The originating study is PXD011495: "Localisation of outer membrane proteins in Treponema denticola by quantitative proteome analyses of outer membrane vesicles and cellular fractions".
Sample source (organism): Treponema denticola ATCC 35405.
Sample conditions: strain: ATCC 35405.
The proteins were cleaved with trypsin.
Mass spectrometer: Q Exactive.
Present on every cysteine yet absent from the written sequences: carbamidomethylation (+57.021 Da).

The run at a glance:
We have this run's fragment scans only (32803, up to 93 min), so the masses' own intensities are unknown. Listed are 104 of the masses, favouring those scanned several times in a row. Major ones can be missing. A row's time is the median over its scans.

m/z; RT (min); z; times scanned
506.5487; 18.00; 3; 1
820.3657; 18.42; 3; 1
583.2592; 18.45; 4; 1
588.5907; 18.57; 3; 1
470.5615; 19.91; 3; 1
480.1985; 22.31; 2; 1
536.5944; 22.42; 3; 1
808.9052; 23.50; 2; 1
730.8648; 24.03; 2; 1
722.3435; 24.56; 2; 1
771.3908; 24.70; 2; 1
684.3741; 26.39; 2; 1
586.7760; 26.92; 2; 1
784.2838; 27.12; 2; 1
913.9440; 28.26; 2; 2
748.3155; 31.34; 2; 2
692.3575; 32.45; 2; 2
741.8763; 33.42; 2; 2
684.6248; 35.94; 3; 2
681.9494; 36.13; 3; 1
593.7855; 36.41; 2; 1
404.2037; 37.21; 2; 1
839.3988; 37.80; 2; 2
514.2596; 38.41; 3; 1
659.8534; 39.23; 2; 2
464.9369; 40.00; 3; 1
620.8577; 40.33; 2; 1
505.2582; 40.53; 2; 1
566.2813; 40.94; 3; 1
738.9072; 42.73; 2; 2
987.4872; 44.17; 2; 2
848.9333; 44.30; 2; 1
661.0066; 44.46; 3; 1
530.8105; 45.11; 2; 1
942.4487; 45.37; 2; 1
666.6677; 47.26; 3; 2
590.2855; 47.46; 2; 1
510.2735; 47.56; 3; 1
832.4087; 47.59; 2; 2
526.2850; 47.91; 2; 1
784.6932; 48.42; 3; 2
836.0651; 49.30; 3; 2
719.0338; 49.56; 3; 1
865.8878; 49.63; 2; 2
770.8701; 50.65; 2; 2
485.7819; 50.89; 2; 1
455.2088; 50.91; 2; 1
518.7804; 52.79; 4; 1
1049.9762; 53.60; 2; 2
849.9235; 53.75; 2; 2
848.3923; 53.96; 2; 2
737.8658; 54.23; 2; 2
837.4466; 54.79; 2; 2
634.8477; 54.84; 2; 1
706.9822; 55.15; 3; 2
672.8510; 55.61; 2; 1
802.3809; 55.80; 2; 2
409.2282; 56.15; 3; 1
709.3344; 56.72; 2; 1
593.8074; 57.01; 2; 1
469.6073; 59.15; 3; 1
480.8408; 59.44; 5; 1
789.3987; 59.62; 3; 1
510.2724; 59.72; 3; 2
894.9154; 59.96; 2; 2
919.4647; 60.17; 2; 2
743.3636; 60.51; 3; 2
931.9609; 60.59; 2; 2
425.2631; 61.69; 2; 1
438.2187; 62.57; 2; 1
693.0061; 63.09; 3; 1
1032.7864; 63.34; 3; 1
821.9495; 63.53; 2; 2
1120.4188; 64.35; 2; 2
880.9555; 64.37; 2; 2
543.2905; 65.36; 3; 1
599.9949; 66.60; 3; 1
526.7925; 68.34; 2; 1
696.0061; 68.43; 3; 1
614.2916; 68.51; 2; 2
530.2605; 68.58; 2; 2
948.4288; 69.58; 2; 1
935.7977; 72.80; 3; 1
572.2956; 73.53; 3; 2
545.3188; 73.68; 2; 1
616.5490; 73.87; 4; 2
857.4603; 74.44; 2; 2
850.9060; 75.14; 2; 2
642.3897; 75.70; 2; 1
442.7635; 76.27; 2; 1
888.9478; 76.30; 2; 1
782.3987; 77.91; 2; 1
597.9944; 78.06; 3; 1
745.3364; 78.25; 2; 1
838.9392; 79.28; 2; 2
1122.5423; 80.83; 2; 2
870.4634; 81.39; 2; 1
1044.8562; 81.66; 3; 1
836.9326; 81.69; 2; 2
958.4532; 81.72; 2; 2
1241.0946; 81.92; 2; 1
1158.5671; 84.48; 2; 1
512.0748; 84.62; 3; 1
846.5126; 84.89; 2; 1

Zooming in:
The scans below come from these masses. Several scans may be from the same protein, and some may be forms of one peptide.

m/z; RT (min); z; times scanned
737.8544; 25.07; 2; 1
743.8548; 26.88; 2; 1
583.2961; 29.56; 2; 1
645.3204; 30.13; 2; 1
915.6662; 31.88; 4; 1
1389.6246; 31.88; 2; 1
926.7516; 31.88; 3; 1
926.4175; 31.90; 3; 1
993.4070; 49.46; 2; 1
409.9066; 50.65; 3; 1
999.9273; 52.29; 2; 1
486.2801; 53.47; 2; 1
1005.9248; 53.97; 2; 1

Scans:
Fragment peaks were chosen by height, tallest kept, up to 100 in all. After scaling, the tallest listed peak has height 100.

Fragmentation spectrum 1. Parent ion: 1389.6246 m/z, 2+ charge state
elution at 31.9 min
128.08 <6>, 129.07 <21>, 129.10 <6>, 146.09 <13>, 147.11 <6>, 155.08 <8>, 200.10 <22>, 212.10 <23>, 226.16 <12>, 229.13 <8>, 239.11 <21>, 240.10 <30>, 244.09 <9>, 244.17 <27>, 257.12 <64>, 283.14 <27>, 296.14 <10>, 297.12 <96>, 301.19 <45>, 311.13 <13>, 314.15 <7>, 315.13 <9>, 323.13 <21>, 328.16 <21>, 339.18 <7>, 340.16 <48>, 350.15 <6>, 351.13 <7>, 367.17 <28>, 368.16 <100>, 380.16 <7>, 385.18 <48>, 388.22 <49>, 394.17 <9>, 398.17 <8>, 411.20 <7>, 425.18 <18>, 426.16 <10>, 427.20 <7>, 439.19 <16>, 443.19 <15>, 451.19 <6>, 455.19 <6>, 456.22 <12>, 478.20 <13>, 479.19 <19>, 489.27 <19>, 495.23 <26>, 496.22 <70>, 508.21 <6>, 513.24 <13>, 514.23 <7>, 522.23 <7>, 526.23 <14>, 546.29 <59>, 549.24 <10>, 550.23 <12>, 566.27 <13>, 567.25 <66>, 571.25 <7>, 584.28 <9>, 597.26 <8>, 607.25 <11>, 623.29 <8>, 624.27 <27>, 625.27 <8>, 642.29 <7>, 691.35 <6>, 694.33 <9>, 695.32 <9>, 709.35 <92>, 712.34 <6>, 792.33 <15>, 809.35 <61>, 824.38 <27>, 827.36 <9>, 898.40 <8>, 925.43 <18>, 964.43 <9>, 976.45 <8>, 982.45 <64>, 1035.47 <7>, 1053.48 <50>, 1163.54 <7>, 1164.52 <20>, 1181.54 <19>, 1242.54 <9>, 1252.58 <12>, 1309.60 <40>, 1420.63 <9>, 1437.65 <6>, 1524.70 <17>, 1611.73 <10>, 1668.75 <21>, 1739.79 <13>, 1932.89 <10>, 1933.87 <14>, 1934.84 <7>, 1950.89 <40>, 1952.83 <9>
Potential peptides: {"QQGAQAGADPNAGSSQGAQAGTDYGTSGPK selected as M+1": "near certain, 99%"}
Ions assigned: b4-NH3 368.16; b3-NH3 297.12; y7 709.35; b5-NH3 496.22; b6-NH3 567.25; y10 982.45; b2 257.12; b9-H2O 809.35; y6 546.29; y11 1053.48; y4 388.22; b4 385.18; internal PNAG 340.16; y3 301.19; y14 1309.60; y21 1950.89; b2-NH3 240.10; b4-H2O 367.17; internal PNA 283.14; y2 244.17; y8 824.38; b7-NH3 624.27; b5-H2O 495.23; internal PN 212.10; internal AQ 200.10; b2-H2O 239.11; y18 1668.75; internal GAQA 328.16; internal GA 129.07; y12-NH3 1164.52; y5 489.27; y12 1181.54; y9 925.43; y16 1524.70; y21-NH3 1933.87; b5 513.24; b6-H2O 566.27; y19 1739.79; y13 1252.58; y2-H2O 226.16; y17 1611.73; b3-H2O 296.14; b9 827.36; b8-H2O 694.33; y15-NH3 1420.63; internal AGAD 315.13; b6 584.28; internal GAD 244.09; y10-H2O 964.43; b7-H2O 623.29; a2 229.13; internal ADPN 398.17; internal GP 155.08; b3 314.15; internal PNAGSS 514.23; y11-H2O 1035.47; y12-H2O 1163.54; internal PNAGS 427.20; y15 1437.65; y7-H2O 691.35; y1 147.11; y1-H2O 129.10; b8 712.34

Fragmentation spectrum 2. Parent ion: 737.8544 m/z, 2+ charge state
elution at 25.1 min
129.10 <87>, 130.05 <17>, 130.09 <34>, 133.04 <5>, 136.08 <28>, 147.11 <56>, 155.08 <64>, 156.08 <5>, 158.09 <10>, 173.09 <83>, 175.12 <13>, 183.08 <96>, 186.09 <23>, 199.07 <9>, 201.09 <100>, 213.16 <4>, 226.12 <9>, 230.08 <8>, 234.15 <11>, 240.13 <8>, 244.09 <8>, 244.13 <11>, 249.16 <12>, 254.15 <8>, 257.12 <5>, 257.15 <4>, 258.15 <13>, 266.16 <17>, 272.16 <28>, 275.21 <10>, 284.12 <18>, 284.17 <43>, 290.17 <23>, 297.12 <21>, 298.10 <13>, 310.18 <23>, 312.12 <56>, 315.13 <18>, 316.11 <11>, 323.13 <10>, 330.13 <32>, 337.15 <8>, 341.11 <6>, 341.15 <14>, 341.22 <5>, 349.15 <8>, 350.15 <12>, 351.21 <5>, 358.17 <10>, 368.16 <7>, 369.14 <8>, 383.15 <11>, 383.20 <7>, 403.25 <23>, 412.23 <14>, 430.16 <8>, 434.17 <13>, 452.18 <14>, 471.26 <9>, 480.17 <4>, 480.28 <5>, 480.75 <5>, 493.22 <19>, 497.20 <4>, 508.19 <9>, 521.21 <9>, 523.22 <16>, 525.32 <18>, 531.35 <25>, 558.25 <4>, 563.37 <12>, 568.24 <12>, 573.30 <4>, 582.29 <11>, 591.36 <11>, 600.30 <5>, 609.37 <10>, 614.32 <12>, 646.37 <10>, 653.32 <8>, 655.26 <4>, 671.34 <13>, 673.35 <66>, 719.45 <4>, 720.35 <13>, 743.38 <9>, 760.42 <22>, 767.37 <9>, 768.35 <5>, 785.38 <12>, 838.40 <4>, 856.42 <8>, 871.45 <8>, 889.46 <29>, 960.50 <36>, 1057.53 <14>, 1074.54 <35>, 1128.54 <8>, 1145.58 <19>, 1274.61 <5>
Potential peptides: {"EAEANAENDKLE[Methyl]K": "very likely, 90%"}
Ions assigned: b2 201.09; b2-H2O 183.08; y1-H2O 129.10; a2 173.09; b3-H2O 312.12; y1 147.11; y8 960.50; y9 1074.54; y1-NH3 130.09; b3 330.13; y7 889.46; y2-H2O 272.16; y4 531.35; y2 290.17; internal AN 186.09; y3 403.25; y6 760.42; internal EAN-H2O 297.12; y10 1145.58; internal EAN 315.13; y9-NH3 1057.53; b6-H2O 568.24; b4-H2O 383.15; internal DK 244.13; internal NDK 358.17; internal AN-CO 158.09; y5 646.37; internal NDKL 471.26; y10-NH3 1128.54; y7-H2O 871.45; internal AEND 430.16; internal ND 230.08; internal EN 244.09; y8++ 480.75; y11 1274.61; internal ANA 257.12; y10++ 573.30; b5-H2O 497.20; internal LE[Methyl] 257.15

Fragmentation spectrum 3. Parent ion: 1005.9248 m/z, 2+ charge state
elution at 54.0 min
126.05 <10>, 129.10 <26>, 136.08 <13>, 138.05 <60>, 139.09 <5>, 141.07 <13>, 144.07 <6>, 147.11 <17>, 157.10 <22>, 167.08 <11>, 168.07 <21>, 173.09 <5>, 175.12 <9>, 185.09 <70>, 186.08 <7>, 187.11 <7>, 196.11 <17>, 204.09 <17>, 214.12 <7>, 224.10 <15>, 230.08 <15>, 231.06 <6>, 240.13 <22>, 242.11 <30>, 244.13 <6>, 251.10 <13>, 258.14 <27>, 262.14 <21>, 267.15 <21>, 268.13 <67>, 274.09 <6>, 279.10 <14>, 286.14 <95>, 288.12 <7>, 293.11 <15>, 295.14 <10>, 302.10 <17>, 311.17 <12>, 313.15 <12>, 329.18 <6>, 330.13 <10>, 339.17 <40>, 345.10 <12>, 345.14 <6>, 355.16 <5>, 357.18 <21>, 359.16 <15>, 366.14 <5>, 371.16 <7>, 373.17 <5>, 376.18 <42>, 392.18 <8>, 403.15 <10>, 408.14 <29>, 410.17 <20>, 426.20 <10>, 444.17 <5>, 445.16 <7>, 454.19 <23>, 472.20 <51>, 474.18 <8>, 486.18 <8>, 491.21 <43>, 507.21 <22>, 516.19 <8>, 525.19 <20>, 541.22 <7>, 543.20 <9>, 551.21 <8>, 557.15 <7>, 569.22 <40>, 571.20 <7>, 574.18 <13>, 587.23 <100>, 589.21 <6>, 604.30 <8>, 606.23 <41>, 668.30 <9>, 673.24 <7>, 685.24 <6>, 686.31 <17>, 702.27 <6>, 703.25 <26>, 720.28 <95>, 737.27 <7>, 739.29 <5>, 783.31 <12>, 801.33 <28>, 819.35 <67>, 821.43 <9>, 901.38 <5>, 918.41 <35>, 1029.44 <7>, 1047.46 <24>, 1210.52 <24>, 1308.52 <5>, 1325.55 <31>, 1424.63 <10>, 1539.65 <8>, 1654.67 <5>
Potential peptides: {"[Delta:H(2)C(2)]-TGTADDVDYEVVNDDNDK": "very likely, 90%"}
Ions assigned: b6 587.23; b3 286.14; y6 720.28; b2 185.09; b3-H2O 268.13; y7 819.35; b5 472.20; y4 491.21; y3 376.18; y5 606.23; b4-H2O 339.17; b6-H2O 569.22; y8 918.41; y11 1325.55; internal DYE 408.14; b8 801.33; a3 258.14; y1-H2O 129.10; y6-NH3 703.25; y10 1210.52; y9 1047.46; b5-H2O 454.19; internal VDYE 507.21; a2 157.10; y2 262.14; b4 357.18; y1 147.11; internal ADD 302.10; y3-NH3 359.16; internal ND 230.08; internal YE 293.11; internal DY 279.10; internal DY-CO 251.10; imm Y 136.08; b8-H2O 783.31; internal NDD 345.10; b2-H2O 167.08; internal TADD 403.15; internal DDV 330.13; y12 1424.63; internal YEV 392.18; y13 1539.65; y4-NH3 474.18; internal TAD 288.12; y9-H2O 1029.44; internal VN 214.12; internal DDVD 445.16; y6-H2O 702.27; y5-NH3 589.21; y2-H2O 244.13; internal DD 231.06; internal GTAD 345.14; a4 329.18; y11-NH3 1308.52; internal VNDD 444.17; y14 1654.67; internal TA 173.09; y8-NH3 901.38

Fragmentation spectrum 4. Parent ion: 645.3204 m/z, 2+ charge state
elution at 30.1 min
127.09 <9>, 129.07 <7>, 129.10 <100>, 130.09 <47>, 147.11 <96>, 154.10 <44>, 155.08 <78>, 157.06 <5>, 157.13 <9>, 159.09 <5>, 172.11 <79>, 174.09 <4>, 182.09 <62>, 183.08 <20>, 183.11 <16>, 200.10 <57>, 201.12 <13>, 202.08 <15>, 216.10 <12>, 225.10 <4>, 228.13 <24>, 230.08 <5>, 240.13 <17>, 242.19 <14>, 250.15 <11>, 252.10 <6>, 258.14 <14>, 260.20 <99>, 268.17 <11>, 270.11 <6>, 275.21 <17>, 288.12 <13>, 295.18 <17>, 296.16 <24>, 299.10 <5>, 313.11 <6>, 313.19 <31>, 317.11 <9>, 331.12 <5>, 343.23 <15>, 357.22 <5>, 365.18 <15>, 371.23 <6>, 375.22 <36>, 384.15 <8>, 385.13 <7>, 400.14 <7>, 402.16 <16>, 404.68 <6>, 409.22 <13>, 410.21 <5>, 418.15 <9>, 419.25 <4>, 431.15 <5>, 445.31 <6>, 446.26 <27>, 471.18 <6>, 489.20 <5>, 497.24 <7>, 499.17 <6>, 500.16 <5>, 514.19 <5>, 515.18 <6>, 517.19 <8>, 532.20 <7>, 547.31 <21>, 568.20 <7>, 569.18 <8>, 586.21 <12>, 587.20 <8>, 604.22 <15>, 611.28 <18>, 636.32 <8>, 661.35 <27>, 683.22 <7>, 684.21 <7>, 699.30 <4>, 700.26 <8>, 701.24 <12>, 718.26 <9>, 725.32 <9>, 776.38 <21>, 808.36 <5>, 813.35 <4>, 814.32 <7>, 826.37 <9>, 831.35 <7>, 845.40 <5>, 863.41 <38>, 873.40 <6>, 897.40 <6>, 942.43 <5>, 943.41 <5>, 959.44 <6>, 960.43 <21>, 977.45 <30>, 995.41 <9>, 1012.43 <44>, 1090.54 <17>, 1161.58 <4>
Potential peptides: {"QALNSDNTADIK": "near certain, 99%"}
Ions assigned: y1-H2O 129.10; y2 260.20; y1 147.11; a2 172.11; b2-H2O 182.09; b2 200.10; y1-NH3 130.09; b10-H2O 1012.43; y8 863.41; y3 375.22; b3 313.19; y9 977.45; y6 661.35; y4 446.26; internal LN 228.13; b3-NH3 296.16; y7 776.38; y5 547.31; y9-NH3 960.43; b2-NH3 183.08; b6-H2O 611.28; y10 1090.54; b3-H2O 295.18; internal DNTA 402.16; internal NS 202.08; y2-H2O 242.19; b4-H2O 409.22; internal TAD 288.12; internal NT 216.10; internal SDNT 418.15; b7-H2O 725.32; b8-H2O 826.37; internal NSD 317.11; p-H2O++ 636.32; b5-NH3 497.24; internal DNT-H2O 313.11; y9-H2O 959.44; internal TAD-H2O 270.11; y8-H2O 845.40; b4-NH3 410.21; internal DNT 331.12; internal NSD-H2O 299.10; internal NSDN 431.15; y3-H2O 357.22; internal DN 230.08; internal NS-CO 174.09; y11 1161.58

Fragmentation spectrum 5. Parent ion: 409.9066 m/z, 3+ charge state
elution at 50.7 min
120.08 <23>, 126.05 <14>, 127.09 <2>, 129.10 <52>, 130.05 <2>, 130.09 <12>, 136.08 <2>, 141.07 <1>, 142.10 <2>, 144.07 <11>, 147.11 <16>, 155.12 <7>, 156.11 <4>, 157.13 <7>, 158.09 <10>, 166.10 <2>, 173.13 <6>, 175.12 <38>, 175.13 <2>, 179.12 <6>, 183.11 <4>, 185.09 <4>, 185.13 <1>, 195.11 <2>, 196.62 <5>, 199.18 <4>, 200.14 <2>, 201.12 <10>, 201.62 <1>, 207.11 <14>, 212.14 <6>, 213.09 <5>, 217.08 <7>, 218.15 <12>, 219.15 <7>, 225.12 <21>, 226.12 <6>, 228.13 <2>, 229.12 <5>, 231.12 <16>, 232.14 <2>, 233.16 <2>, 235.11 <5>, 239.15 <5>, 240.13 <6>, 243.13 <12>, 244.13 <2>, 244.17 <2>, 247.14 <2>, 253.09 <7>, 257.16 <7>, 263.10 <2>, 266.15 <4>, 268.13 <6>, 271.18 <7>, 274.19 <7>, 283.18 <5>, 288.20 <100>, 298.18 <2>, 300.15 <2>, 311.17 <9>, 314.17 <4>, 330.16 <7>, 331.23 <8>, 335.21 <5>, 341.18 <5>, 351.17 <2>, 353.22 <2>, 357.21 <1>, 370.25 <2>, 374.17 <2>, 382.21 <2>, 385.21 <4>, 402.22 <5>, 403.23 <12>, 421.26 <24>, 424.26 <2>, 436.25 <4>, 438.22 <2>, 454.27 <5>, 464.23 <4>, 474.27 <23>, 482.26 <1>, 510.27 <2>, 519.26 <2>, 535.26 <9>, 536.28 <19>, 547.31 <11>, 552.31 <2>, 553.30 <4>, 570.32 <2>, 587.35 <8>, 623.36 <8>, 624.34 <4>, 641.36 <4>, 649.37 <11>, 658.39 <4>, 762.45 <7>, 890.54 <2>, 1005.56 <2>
Potential peptides: {"QKIEAAIADLR": "near certain, 99%"}
Ions assigned: y2 288.20; y1 175.12; y4 474.27; b2-H2O++ 120.08; y3 403.23; y1-NH3 158.09; y5 587.35; b6-H2O 623.36; y2-NH3 271.18; b2 257.16; b2-NH3 240.13; b2-H2O 239.15; internal IEAA 385.21; b6 641.36; b6-NH3 624.34; y6 658.39; internal IEA 314.17; b5-NH3 553.30; internal IAD 300.15; b5-H2O 552.31; b3-NH3 353.22; b3 370.25; b5 570.32; b4-NH3 482.26

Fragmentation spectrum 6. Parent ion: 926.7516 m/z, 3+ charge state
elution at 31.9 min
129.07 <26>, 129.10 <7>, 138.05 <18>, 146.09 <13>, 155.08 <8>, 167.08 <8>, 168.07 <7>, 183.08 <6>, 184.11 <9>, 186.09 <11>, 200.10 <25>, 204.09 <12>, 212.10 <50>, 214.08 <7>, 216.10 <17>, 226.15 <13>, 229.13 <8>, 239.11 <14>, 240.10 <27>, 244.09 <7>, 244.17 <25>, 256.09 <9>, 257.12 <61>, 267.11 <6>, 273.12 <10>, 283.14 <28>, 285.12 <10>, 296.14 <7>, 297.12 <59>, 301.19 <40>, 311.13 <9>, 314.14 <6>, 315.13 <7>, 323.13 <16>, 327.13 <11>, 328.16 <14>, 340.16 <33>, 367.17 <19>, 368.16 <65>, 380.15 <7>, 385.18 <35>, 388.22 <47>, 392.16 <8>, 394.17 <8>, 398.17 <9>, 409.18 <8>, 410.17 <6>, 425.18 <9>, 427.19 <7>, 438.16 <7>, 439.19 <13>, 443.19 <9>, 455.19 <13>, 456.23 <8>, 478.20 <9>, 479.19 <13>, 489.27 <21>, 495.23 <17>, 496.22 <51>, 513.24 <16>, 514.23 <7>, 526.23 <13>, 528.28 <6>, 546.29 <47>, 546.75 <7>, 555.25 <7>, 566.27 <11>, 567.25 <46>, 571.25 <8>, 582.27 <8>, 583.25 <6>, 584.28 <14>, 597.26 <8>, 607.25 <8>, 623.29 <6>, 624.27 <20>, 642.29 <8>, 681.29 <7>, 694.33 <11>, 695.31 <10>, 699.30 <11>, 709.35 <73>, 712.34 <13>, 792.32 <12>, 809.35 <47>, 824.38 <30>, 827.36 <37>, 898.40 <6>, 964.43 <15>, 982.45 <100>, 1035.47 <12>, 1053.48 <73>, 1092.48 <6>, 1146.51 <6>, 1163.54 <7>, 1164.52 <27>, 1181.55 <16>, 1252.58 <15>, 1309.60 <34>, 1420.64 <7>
Potential peptides: {"QQGAQAGADPNAGSSQGAQAGTDYGTSGPK selected as M+1": "near certain, 99%"}
Ions assigned: y10 982.45; y7 709.35; y11 1053.48; b4-NH3 368.16; b2 257.12; b3-NH3 297.12; b5-NH3 496.22; internal PN 212.10; y6 546.29; y4 388.22; b9-H2O 809.35; b6-NH3 567.25; y3 301.19; b9 827.36; b4 385.18; y14 1309.60; internal PNAG 340.16; y8 824.38; internal PNA 283.14; b2-NH3 240.10; y12-NH3 1164.52; internal GA 129.07; internal AQ 200.10; y2 244.17; y5 489.27; b7-NH3 624.27; b4-H2O 367.17; b5-H2O 495.23; internal SQ 216.10; b5 513.24; y12 1181.55; y13 1252.58; y10-H2O 964.43; b6 584.28; b2-H2O 239.11; internal GAQA 328.16; y2-H2O 226.15; b8 712.34; y11-H2O 1035.47; b8-H2O 694.33; internal DPN 327.13; b6-H2O 566.27; internal QG 186.09; internal SQG 273.12; b8-NH3 695.31; internal ADPN 398.17; internal PN-CO 184.11; a2 229.13; internal GP 155.08; y12-H2O++ 582.27; y12-H2O 1163.54; internal GAD 244.09; internal PNAGSS 514.23; y15-NH3 1420.64; internal PNAGS 427.19; b3-H2O 296.14; y1-H2O 129.10; internal AGAD 315.13; b3 314.14; b7-H2O 623.29; y6-H2O 528.28

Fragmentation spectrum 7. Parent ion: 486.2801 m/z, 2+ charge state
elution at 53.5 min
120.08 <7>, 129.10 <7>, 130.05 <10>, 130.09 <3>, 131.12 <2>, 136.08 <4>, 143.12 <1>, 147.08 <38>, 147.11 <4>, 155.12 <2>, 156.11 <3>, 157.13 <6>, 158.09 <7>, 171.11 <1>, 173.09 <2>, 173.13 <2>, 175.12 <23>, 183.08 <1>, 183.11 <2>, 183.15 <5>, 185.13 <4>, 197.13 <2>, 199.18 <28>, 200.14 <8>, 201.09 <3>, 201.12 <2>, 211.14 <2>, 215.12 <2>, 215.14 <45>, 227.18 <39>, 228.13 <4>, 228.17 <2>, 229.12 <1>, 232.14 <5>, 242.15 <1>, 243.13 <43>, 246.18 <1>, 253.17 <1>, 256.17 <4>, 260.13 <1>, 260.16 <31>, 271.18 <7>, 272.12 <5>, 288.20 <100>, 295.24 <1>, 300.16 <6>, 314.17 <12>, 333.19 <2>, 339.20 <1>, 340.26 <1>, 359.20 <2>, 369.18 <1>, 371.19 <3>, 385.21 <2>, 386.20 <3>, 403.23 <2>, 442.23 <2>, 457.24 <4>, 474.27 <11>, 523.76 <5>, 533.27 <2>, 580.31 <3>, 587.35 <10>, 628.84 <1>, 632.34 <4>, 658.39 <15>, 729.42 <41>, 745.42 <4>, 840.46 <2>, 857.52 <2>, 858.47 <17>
Relative to scan 5, this peptide measures about 256.15 Da lighter. The peaks in common include that scan's y1, y2, y3, y4, y5 and y6. Shifted by that mass: that scan's b5 to 314.17 (b3 here), b6 to 385.21 (b4 here).
Potential peptides: {"IEAAIADLR": "near certain, 99%"}
Ions assigned: y2 288.20; a2 215.14; b2 243.13; y7 729.42; y1 175.12; y8 858.47; y6 658.39; b3 314.17; y4 474.27; y5 587.35; y2-NH3 271.18; y1-NH3 158.09; internal IAD 300.16; internal AI-CO 157.13; internal EAA 272.12; y4-NH3 457.24; internal AI 185.13; internal AAI 256.17; internal EA 201.09; y3-NH3 386.20; internal AIAD 371.19; b4 385.21; y3 403.23; internal EA-CO 173.09; internal DL-CO 201.12; y8-H2O 840.46; internal DL 229.12; internal EA-H2O 183.08

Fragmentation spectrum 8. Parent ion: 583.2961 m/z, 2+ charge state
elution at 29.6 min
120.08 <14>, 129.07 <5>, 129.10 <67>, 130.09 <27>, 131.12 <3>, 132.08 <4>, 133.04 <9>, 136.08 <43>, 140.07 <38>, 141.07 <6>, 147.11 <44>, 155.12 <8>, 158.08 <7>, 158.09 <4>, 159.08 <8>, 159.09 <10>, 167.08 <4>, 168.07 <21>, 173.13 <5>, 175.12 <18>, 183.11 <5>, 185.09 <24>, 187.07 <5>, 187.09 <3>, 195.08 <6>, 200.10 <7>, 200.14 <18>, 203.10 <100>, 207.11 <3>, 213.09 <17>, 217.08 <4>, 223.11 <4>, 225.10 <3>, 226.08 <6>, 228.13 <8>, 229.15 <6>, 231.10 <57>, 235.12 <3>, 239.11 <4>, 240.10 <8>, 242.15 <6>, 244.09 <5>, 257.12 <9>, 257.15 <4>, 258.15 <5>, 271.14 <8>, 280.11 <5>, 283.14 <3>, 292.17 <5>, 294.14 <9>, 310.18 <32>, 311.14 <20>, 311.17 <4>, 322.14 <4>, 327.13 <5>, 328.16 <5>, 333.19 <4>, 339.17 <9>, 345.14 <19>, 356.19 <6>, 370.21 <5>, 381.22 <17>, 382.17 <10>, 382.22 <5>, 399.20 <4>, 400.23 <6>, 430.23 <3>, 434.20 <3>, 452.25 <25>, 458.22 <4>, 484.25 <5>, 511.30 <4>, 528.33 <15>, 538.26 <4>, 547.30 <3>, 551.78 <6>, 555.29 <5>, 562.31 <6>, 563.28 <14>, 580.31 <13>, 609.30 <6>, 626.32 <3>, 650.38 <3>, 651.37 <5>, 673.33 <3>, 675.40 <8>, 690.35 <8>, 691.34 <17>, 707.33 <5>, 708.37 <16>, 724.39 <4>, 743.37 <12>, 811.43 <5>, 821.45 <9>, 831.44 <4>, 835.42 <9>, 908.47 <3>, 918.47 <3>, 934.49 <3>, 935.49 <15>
Potential peptides: {"TENLQQAAYK": "near certain, 99%"}
Ions assigned: a2 203.10; y1-H2O 129.10; b2 231.10; y1 147.11; imm Y 136.08; y2 310.18; y1-NH3 130.09; y4 452.25; b3 345.14; internal NL-CO 200.14; y6-NH3 691.34; b2-H2O 213.09; y6 708.37; y8 935.49; y5-NH3 563.28; y5 580.31; internal QQ 257.12; y7 821.45; internal NL 228.13; internal QAA 271.14; internal QA 200.10; internal LQ 242.15; internal EN-H2O 226.08; internal NLQ 356.19; internal EN 244.09; b3-H2O 327.13; internal LQQ 370.21; y2-H2O 292.17; internal QQA 328.16; internal NLQQ 484.25; b4 458.22; internal QQAA 399.20; y8-NH3 918.47; a4 430.23; internal QAAY 434.20

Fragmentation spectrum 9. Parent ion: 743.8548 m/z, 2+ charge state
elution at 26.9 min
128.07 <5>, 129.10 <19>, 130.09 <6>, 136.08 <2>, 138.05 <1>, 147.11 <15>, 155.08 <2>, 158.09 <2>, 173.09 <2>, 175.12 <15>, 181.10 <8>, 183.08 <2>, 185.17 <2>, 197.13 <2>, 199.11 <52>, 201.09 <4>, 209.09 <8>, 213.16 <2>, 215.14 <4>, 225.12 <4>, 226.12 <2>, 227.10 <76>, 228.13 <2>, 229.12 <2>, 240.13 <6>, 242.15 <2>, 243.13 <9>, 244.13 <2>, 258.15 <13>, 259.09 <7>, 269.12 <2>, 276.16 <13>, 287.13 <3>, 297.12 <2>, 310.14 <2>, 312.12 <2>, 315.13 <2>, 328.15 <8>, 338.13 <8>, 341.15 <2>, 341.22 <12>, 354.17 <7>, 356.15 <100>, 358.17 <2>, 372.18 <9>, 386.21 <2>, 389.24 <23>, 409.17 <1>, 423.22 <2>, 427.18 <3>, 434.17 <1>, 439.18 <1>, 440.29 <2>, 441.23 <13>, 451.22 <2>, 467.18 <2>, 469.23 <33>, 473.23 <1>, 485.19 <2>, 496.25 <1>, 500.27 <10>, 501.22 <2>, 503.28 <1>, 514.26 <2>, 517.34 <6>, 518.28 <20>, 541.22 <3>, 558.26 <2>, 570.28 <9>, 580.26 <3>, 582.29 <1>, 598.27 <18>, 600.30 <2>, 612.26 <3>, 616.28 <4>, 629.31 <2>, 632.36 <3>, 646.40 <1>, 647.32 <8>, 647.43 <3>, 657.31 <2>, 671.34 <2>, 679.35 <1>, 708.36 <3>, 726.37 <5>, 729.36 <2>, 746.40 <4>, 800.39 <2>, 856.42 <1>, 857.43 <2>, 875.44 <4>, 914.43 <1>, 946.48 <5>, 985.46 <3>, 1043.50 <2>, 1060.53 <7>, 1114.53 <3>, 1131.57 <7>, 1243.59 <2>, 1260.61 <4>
Potential peptides: {"[Delta:H(2)C(2)]-EAEANAENDKLEK": "very likely, 90%"}
Ions assigned: b3 356.15; b2 227.10; a2 199.11; y3 389.24; y1-H2O 129.10; y1 147.11; y2-H2O 258.15; y2 276.16; internal LE 243.13; a3 328.15; b3-H2O 338.13; b2-H2O 209.09; y10 1131.57; y9 1060.53; y4 517.34; y1-NH3 130.09; y8 946.48; a1 128.07; y7 875.44; y11 1260.61; y6 746.40; internal LE-H2O 225.12; internal AE 201.09; internal LE-CO 215.14; b4 427.18; b6 612.26; y10-NH3 1114.53; b5 541.22; y5 632.36; y9-NH3 1043.50; internal EAN 315.13; internal AE-H2O 183.08; internal EAN-H2O 297.12; internal AE-CO 173.09; y7-H2O 857.43; internal DK 244.13; internal NDK 358.17; b4-H2O 409.17

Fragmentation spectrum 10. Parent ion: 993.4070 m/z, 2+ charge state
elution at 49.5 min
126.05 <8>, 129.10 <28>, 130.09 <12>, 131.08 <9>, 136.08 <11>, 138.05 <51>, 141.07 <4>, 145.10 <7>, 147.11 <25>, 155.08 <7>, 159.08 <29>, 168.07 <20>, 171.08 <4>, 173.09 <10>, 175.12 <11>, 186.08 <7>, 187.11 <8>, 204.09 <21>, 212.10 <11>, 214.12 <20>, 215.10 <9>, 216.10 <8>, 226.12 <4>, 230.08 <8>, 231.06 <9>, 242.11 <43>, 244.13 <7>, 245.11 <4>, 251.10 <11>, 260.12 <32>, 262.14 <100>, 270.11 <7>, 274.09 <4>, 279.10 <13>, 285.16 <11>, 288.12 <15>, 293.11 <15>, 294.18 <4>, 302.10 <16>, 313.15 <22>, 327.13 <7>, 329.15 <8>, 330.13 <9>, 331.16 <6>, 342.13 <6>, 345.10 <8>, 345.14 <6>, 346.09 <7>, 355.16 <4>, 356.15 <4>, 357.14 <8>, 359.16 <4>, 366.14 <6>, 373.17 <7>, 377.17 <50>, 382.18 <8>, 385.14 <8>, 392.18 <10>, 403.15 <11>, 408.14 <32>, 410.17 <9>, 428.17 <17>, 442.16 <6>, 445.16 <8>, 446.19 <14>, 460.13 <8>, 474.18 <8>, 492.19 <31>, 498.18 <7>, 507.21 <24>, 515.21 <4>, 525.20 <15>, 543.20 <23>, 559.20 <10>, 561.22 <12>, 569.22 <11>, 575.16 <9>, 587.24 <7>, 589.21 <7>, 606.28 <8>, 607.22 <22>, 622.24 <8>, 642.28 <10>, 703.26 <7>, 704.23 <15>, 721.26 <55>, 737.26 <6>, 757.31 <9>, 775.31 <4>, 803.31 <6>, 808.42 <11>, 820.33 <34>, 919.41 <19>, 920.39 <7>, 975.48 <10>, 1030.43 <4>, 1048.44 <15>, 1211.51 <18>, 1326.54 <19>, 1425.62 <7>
Potential peptides: {"TGTADDVDYEVVNDDN[Deamidated]DK": "near certain, 99%"}
Ions assigned: y2 262.14; y6 721.26; y3 377.17; b3-H2O 242.11; y7 820.33; internal DYE 408.14; b3 260.12; y4 492.19; b2 159.08; y1-H2O 129.10; y1 147.11; internal VDYE 507.21; b6-H2O 543.20; b4-H2O 313.15; y5 607.22; internal VN 214.12; y8 919.41; y11 1326.54; y10 1211.51; b5-H2O 428.17; internal ADD 302.10; internal YE 293.11; y9 1048.44; internal TAD 288.12; y6-NH3 704.23; b5 446.19; internal DY 279.10; b6 561.22; y1-NH3 130.09; imm Y 136.08; internal DY-CO 251.10; internal TADD 403.15; internal TA 173.09; internal YEV 392.18; internal DV 215.10; a2 131.08; internal DDV 330.13; b8-H2O 757.31; internal DD 231.06; y4-H2O 474.18; internal NDDN[Deamidated] 460.13; internal ND 230.08; internal NDD 345.10; internal DV-CO 187.11; internal DDVD 445.16; internal VND 329.15; internal TA-CO 145.10; y2-H2O 244.13; y5-H2O 589.21; internal DDN[Deamidated] 346.09; internal TAD-H2O 270.11; internal TA-H2O 155.08; y7-NH3 803.31; internal GTAD 345.14; b4 331.16; b8 775.31; b2-H2O 141.07; y2-NH3 245.11; y3-H2O 359.16; y9-H2O 1030.43

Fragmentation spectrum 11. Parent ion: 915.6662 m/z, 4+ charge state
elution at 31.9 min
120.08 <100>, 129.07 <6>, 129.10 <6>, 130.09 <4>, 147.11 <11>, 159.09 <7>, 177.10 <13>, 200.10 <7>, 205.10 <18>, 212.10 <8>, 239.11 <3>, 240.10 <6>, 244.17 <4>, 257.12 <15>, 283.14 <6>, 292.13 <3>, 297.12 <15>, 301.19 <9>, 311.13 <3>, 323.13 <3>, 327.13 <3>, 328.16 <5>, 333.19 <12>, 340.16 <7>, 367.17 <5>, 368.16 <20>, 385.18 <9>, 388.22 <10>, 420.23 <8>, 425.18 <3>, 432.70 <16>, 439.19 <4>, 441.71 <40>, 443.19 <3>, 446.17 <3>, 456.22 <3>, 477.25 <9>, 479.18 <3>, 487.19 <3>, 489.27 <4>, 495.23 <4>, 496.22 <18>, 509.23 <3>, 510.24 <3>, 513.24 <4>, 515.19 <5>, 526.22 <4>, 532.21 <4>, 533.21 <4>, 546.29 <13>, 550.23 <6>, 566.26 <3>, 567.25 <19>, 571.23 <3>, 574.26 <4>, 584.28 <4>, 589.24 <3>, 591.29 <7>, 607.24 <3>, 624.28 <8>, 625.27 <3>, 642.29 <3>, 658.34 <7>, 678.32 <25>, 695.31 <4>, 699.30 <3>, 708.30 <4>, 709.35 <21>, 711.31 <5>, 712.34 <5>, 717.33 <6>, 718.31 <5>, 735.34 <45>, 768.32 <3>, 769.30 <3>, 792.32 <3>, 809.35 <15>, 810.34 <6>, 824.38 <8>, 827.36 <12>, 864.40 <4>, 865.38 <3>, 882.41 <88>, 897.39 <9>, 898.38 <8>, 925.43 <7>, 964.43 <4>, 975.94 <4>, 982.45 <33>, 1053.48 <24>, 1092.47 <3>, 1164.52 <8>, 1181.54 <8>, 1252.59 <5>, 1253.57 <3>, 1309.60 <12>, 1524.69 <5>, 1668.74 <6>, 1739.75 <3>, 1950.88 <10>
Potential peptides: {"IAEEM[Oxidation]YKQQGAQAGADPNAGSSQGAQAGTDYGTSGPK selected as M+2": "very likely, 95%"}
Ions assigned: y10 982.45; y11 1053.48; y7 709.35; internal QGA 257.12; y6 546.29; y14 1309.60; y1 147.11; y21 1950.88; y4 388.22; internal QQGA 385.18; y3 301.19; y12 1181.54; y8 824.38; internal YKQ 420.23; y12-NH3 1164.52; internal PNAG 340.16; y9 925.43; internal AGA 200.10; y1-H2O 129.10; internal PNA 283.14; y18 1668.74; y13 1252.59; internal GAQA 328.16; y16 1524.69; y5 489.27; y2 244.17; y1-NH3 130.09; y10-H2O 964.43; y21++ 975.94; internal DPN 327.13

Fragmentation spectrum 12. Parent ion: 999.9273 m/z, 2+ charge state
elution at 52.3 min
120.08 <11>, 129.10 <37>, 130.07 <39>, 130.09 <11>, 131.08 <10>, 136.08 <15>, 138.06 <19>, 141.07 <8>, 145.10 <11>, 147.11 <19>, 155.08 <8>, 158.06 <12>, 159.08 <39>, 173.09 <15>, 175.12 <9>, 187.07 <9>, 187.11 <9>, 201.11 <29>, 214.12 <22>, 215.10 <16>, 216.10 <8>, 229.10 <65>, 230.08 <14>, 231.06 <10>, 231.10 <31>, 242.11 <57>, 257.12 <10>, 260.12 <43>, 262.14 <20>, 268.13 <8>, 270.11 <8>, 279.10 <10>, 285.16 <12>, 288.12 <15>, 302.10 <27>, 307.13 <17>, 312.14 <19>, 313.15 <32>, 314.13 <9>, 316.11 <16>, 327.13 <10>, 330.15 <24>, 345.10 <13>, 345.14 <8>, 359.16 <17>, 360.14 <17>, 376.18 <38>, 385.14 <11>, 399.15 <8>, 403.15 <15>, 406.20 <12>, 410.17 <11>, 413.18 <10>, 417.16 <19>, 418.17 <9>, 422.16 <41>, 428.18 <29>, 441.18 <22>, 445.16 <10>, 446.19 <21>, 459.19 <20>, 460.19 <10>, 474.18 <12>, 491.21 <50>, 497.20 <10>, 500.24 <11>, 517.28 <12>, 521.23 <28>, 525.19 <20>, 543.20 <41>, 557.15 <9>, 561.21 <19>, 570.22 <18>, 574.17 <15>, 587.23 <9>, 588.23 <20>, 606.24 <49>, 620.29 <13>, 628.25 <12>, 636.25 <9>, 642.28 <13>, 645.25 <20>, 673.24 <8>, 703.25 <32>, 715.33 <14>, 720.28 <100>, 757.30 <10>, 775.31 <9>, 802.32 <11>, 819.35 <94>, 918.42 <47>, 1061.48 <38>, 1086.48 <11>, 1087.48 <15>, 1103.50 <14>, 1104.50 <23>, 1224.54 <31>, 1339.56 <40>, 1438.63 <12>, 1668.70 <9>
Against scan 3, this peptide measures about 12.00 Da lighter. Shared peaks include that scan's y1, y2, y3, y4, y5, y6, y7 and y8.
Potential peptides: {"TGTADDVDYE[Methyl]VVNDDNDK": "very likely, 90%"}
Ions assigned: y6 720.28; y7 819.35; b3-H2O 242.11; y4 491.21; y5 606.24; y8 918.42; b3 260.12; b6-H2O 543.20; internal DYE[Methyl] 422.16; y11 1339.56; b2 159.08; y9 1061.48; y3 376.18; y1-H2O 129.10; y6-NH3 703.25; b4-H2O 313.15; y10 1224.54; b5-H2O 428.18; internal VDYE[Methyl] 521.23; internal ADD 302.10; internal VN 214.12; b5 446.19; y5-H2O 588.23; y2 262.14; b6 561.21; y1 147.11; y3-NH3 359.16; internal YE[Methyl] 307.13; internal DV 215.10; internal TA 173.09; internal TAD 288.12; internal TADD 403.15; imm Y 136.08; internal ND 230.08; b7-H2O 642.28; internal NDD 345.10; internal YE[Methyl]V 406.20; y12 1438.63; internal TA-CO 145.10; y1-NH3 130.09; y7-NH3 802.32; b8-H2O 757.30; internal DD 231.06; internal DDVD 445.16; a2 131.08; internal DY 279.10; b8 775.31; internal AD 187.07; internal DV-CO 187.11; y14 1668.70; internal GTAD 345.14; b2-H2O 141.07; internal TA-H2O 155.08; internal TAD-H2O 270.11

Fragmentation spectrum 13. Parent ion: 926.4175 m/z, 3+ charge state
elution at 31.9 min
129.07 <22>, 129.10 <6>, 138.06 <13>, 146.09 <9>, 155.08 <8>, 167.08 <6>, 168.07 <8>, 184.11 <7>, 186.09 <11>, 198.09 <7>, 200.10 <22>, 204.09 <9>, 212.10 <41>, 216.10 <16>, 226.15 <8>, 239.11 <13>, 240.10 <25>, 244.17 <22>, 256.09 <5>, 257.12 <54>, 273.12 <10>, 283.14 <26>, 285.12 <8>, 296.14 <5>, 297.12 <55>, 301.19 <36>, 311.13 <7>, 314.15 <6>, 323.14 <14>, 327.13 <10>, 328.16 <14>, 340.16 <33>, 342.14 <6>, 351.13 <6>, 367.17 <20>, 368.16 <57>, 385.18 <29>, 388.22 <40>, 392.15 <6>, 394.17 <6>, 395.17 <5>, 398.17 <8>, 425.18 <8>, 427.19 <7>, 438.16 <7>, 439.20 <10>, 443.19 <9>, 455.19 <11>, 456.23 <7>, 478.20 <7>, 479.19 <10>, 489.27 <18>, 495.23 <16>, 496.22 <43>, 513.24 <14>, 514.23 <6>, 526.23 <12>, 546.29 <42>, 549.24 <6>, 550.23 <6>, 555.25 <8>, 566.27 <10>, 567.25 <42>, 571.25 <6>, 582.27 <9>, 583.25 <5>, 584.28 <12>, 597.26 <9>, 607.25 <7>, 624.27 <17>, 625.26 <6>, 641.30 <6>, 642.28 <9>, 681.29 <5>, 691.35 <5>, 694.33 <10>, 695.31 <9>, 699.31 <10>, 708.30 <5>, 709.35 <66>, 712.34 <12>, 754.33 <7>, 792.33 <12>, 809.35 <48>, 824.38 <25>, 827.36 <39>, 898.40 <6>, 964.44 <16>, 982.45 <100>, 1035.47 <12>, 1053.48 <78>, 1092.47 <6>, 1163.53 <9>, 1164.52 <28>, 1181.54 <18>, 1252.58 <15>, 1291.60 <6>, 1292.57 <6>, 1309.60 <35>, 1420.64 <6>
Potential peptides: {"QQGAQAGADPNAGSSQGAQAGTDYGTSGPK": "near certain, 99%"}
Ions assigned: y10 982.45; y11 1053.48; y7 709.35; b4-NH3 368.16; b3-NH3 297.12; b2 257.12; b9-H2O 809.35; b5-NH3 496.22; b6-NH3 567.25; y6 546.29; internal PN 212.10; y4 388.22; b9 827.36; y3 301.19; y14 1309.60; internal PNAG 340.16; b4 385.18; y12-NH3 1164.52; internal PNA 283.14; y8 824.38; b2-NH3 240.10; internal GA 129.07; internal AQ 200.10; y2 244.17; b4-H2O 367.17; y12 1181.54; y5 489.27; b7-NH3 624.27; b5-H2O 495.23; y10-H2O 964.44; internal SQ 216.10; y13 1252.58; internal GAQA 328.16; b5 513.24; b2-H2O 239.11; y11-H2O 1035.47; b6 584.28; b8 712.34; internal QG 186.09; b8-H2O 694.33; b6-H2O 566.27; internal DPN 327.13; internal SQG 273.12; y12-H2O 1163.53; y12-H2O++ 582.27; b8-NH3 695.31; internal ADPN 398.17; y2-H2O 226.15; internal GP 155.08; internal PNAGS 427.19; internal PN-CO 184.11; internal SQ-H2O 198.09; y15-NH3 1420.64; b12-NH3 1092.47; y1-H2O 129.10; b3 314.15; internal PNAGSS 514.23; y14-H2O 1291.60; y14-NH3 1292.57; b7 641.30; b3-H2O 296.14

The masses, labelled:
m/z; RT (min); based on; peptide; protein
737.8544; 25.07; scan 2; EAEANAENDKLE[Methyl]K; dnaK
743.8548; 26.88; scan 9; [Delta:H(2)C(2)]-EAEANAENDKLEK; dnaK
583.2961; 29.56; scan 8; TENLQQAAYK; dnaK
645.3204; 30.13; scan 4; QALNSDNTADIK; dnaK
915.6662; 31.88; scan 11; IAEEM[Oxidation]YKQQGAQAGADPNAGSSQGAQAGTDYGTSGPK selected as M+2; dnaK
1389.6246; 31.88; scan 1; QQGAQAGADPNAGSSQGAQAGTDYGTSGPK selected as M+1; dnaK
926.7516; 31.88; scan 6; QQGAQAGADPNAGSSQGAQAGTDYGTSGPK selected as M+1; dnaK
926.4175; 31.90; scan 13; QQGAQAGADPNAGSSQGAQAGTDYGTSGPK; dnaK
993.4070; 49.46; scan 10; TGTADDVDYEVVNDDN[Deamidated]DK; dnaK
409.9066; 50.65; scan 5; QKIEAAIADLR; dnaK
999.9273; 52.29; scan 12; TGTADDVDYE[Methyl]VVNDDNDK; dnaK
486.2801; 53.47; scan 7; IEAAIADLR; dnaK
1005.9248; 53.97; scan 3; [Delta:H(2)C(2)]-TGTADDVDYEVVNDDNDK; dnaK

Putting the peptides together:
- Scans 1, 2, 3, 4, 5, 6, 7, 8, 9, 10, 11, 12 and 13: 8 peptides of Chaperone protein DnaK (dnaK, Q73Q16). These scans cover residues 512-524, 557-579 and 582-646 of its 646 residues.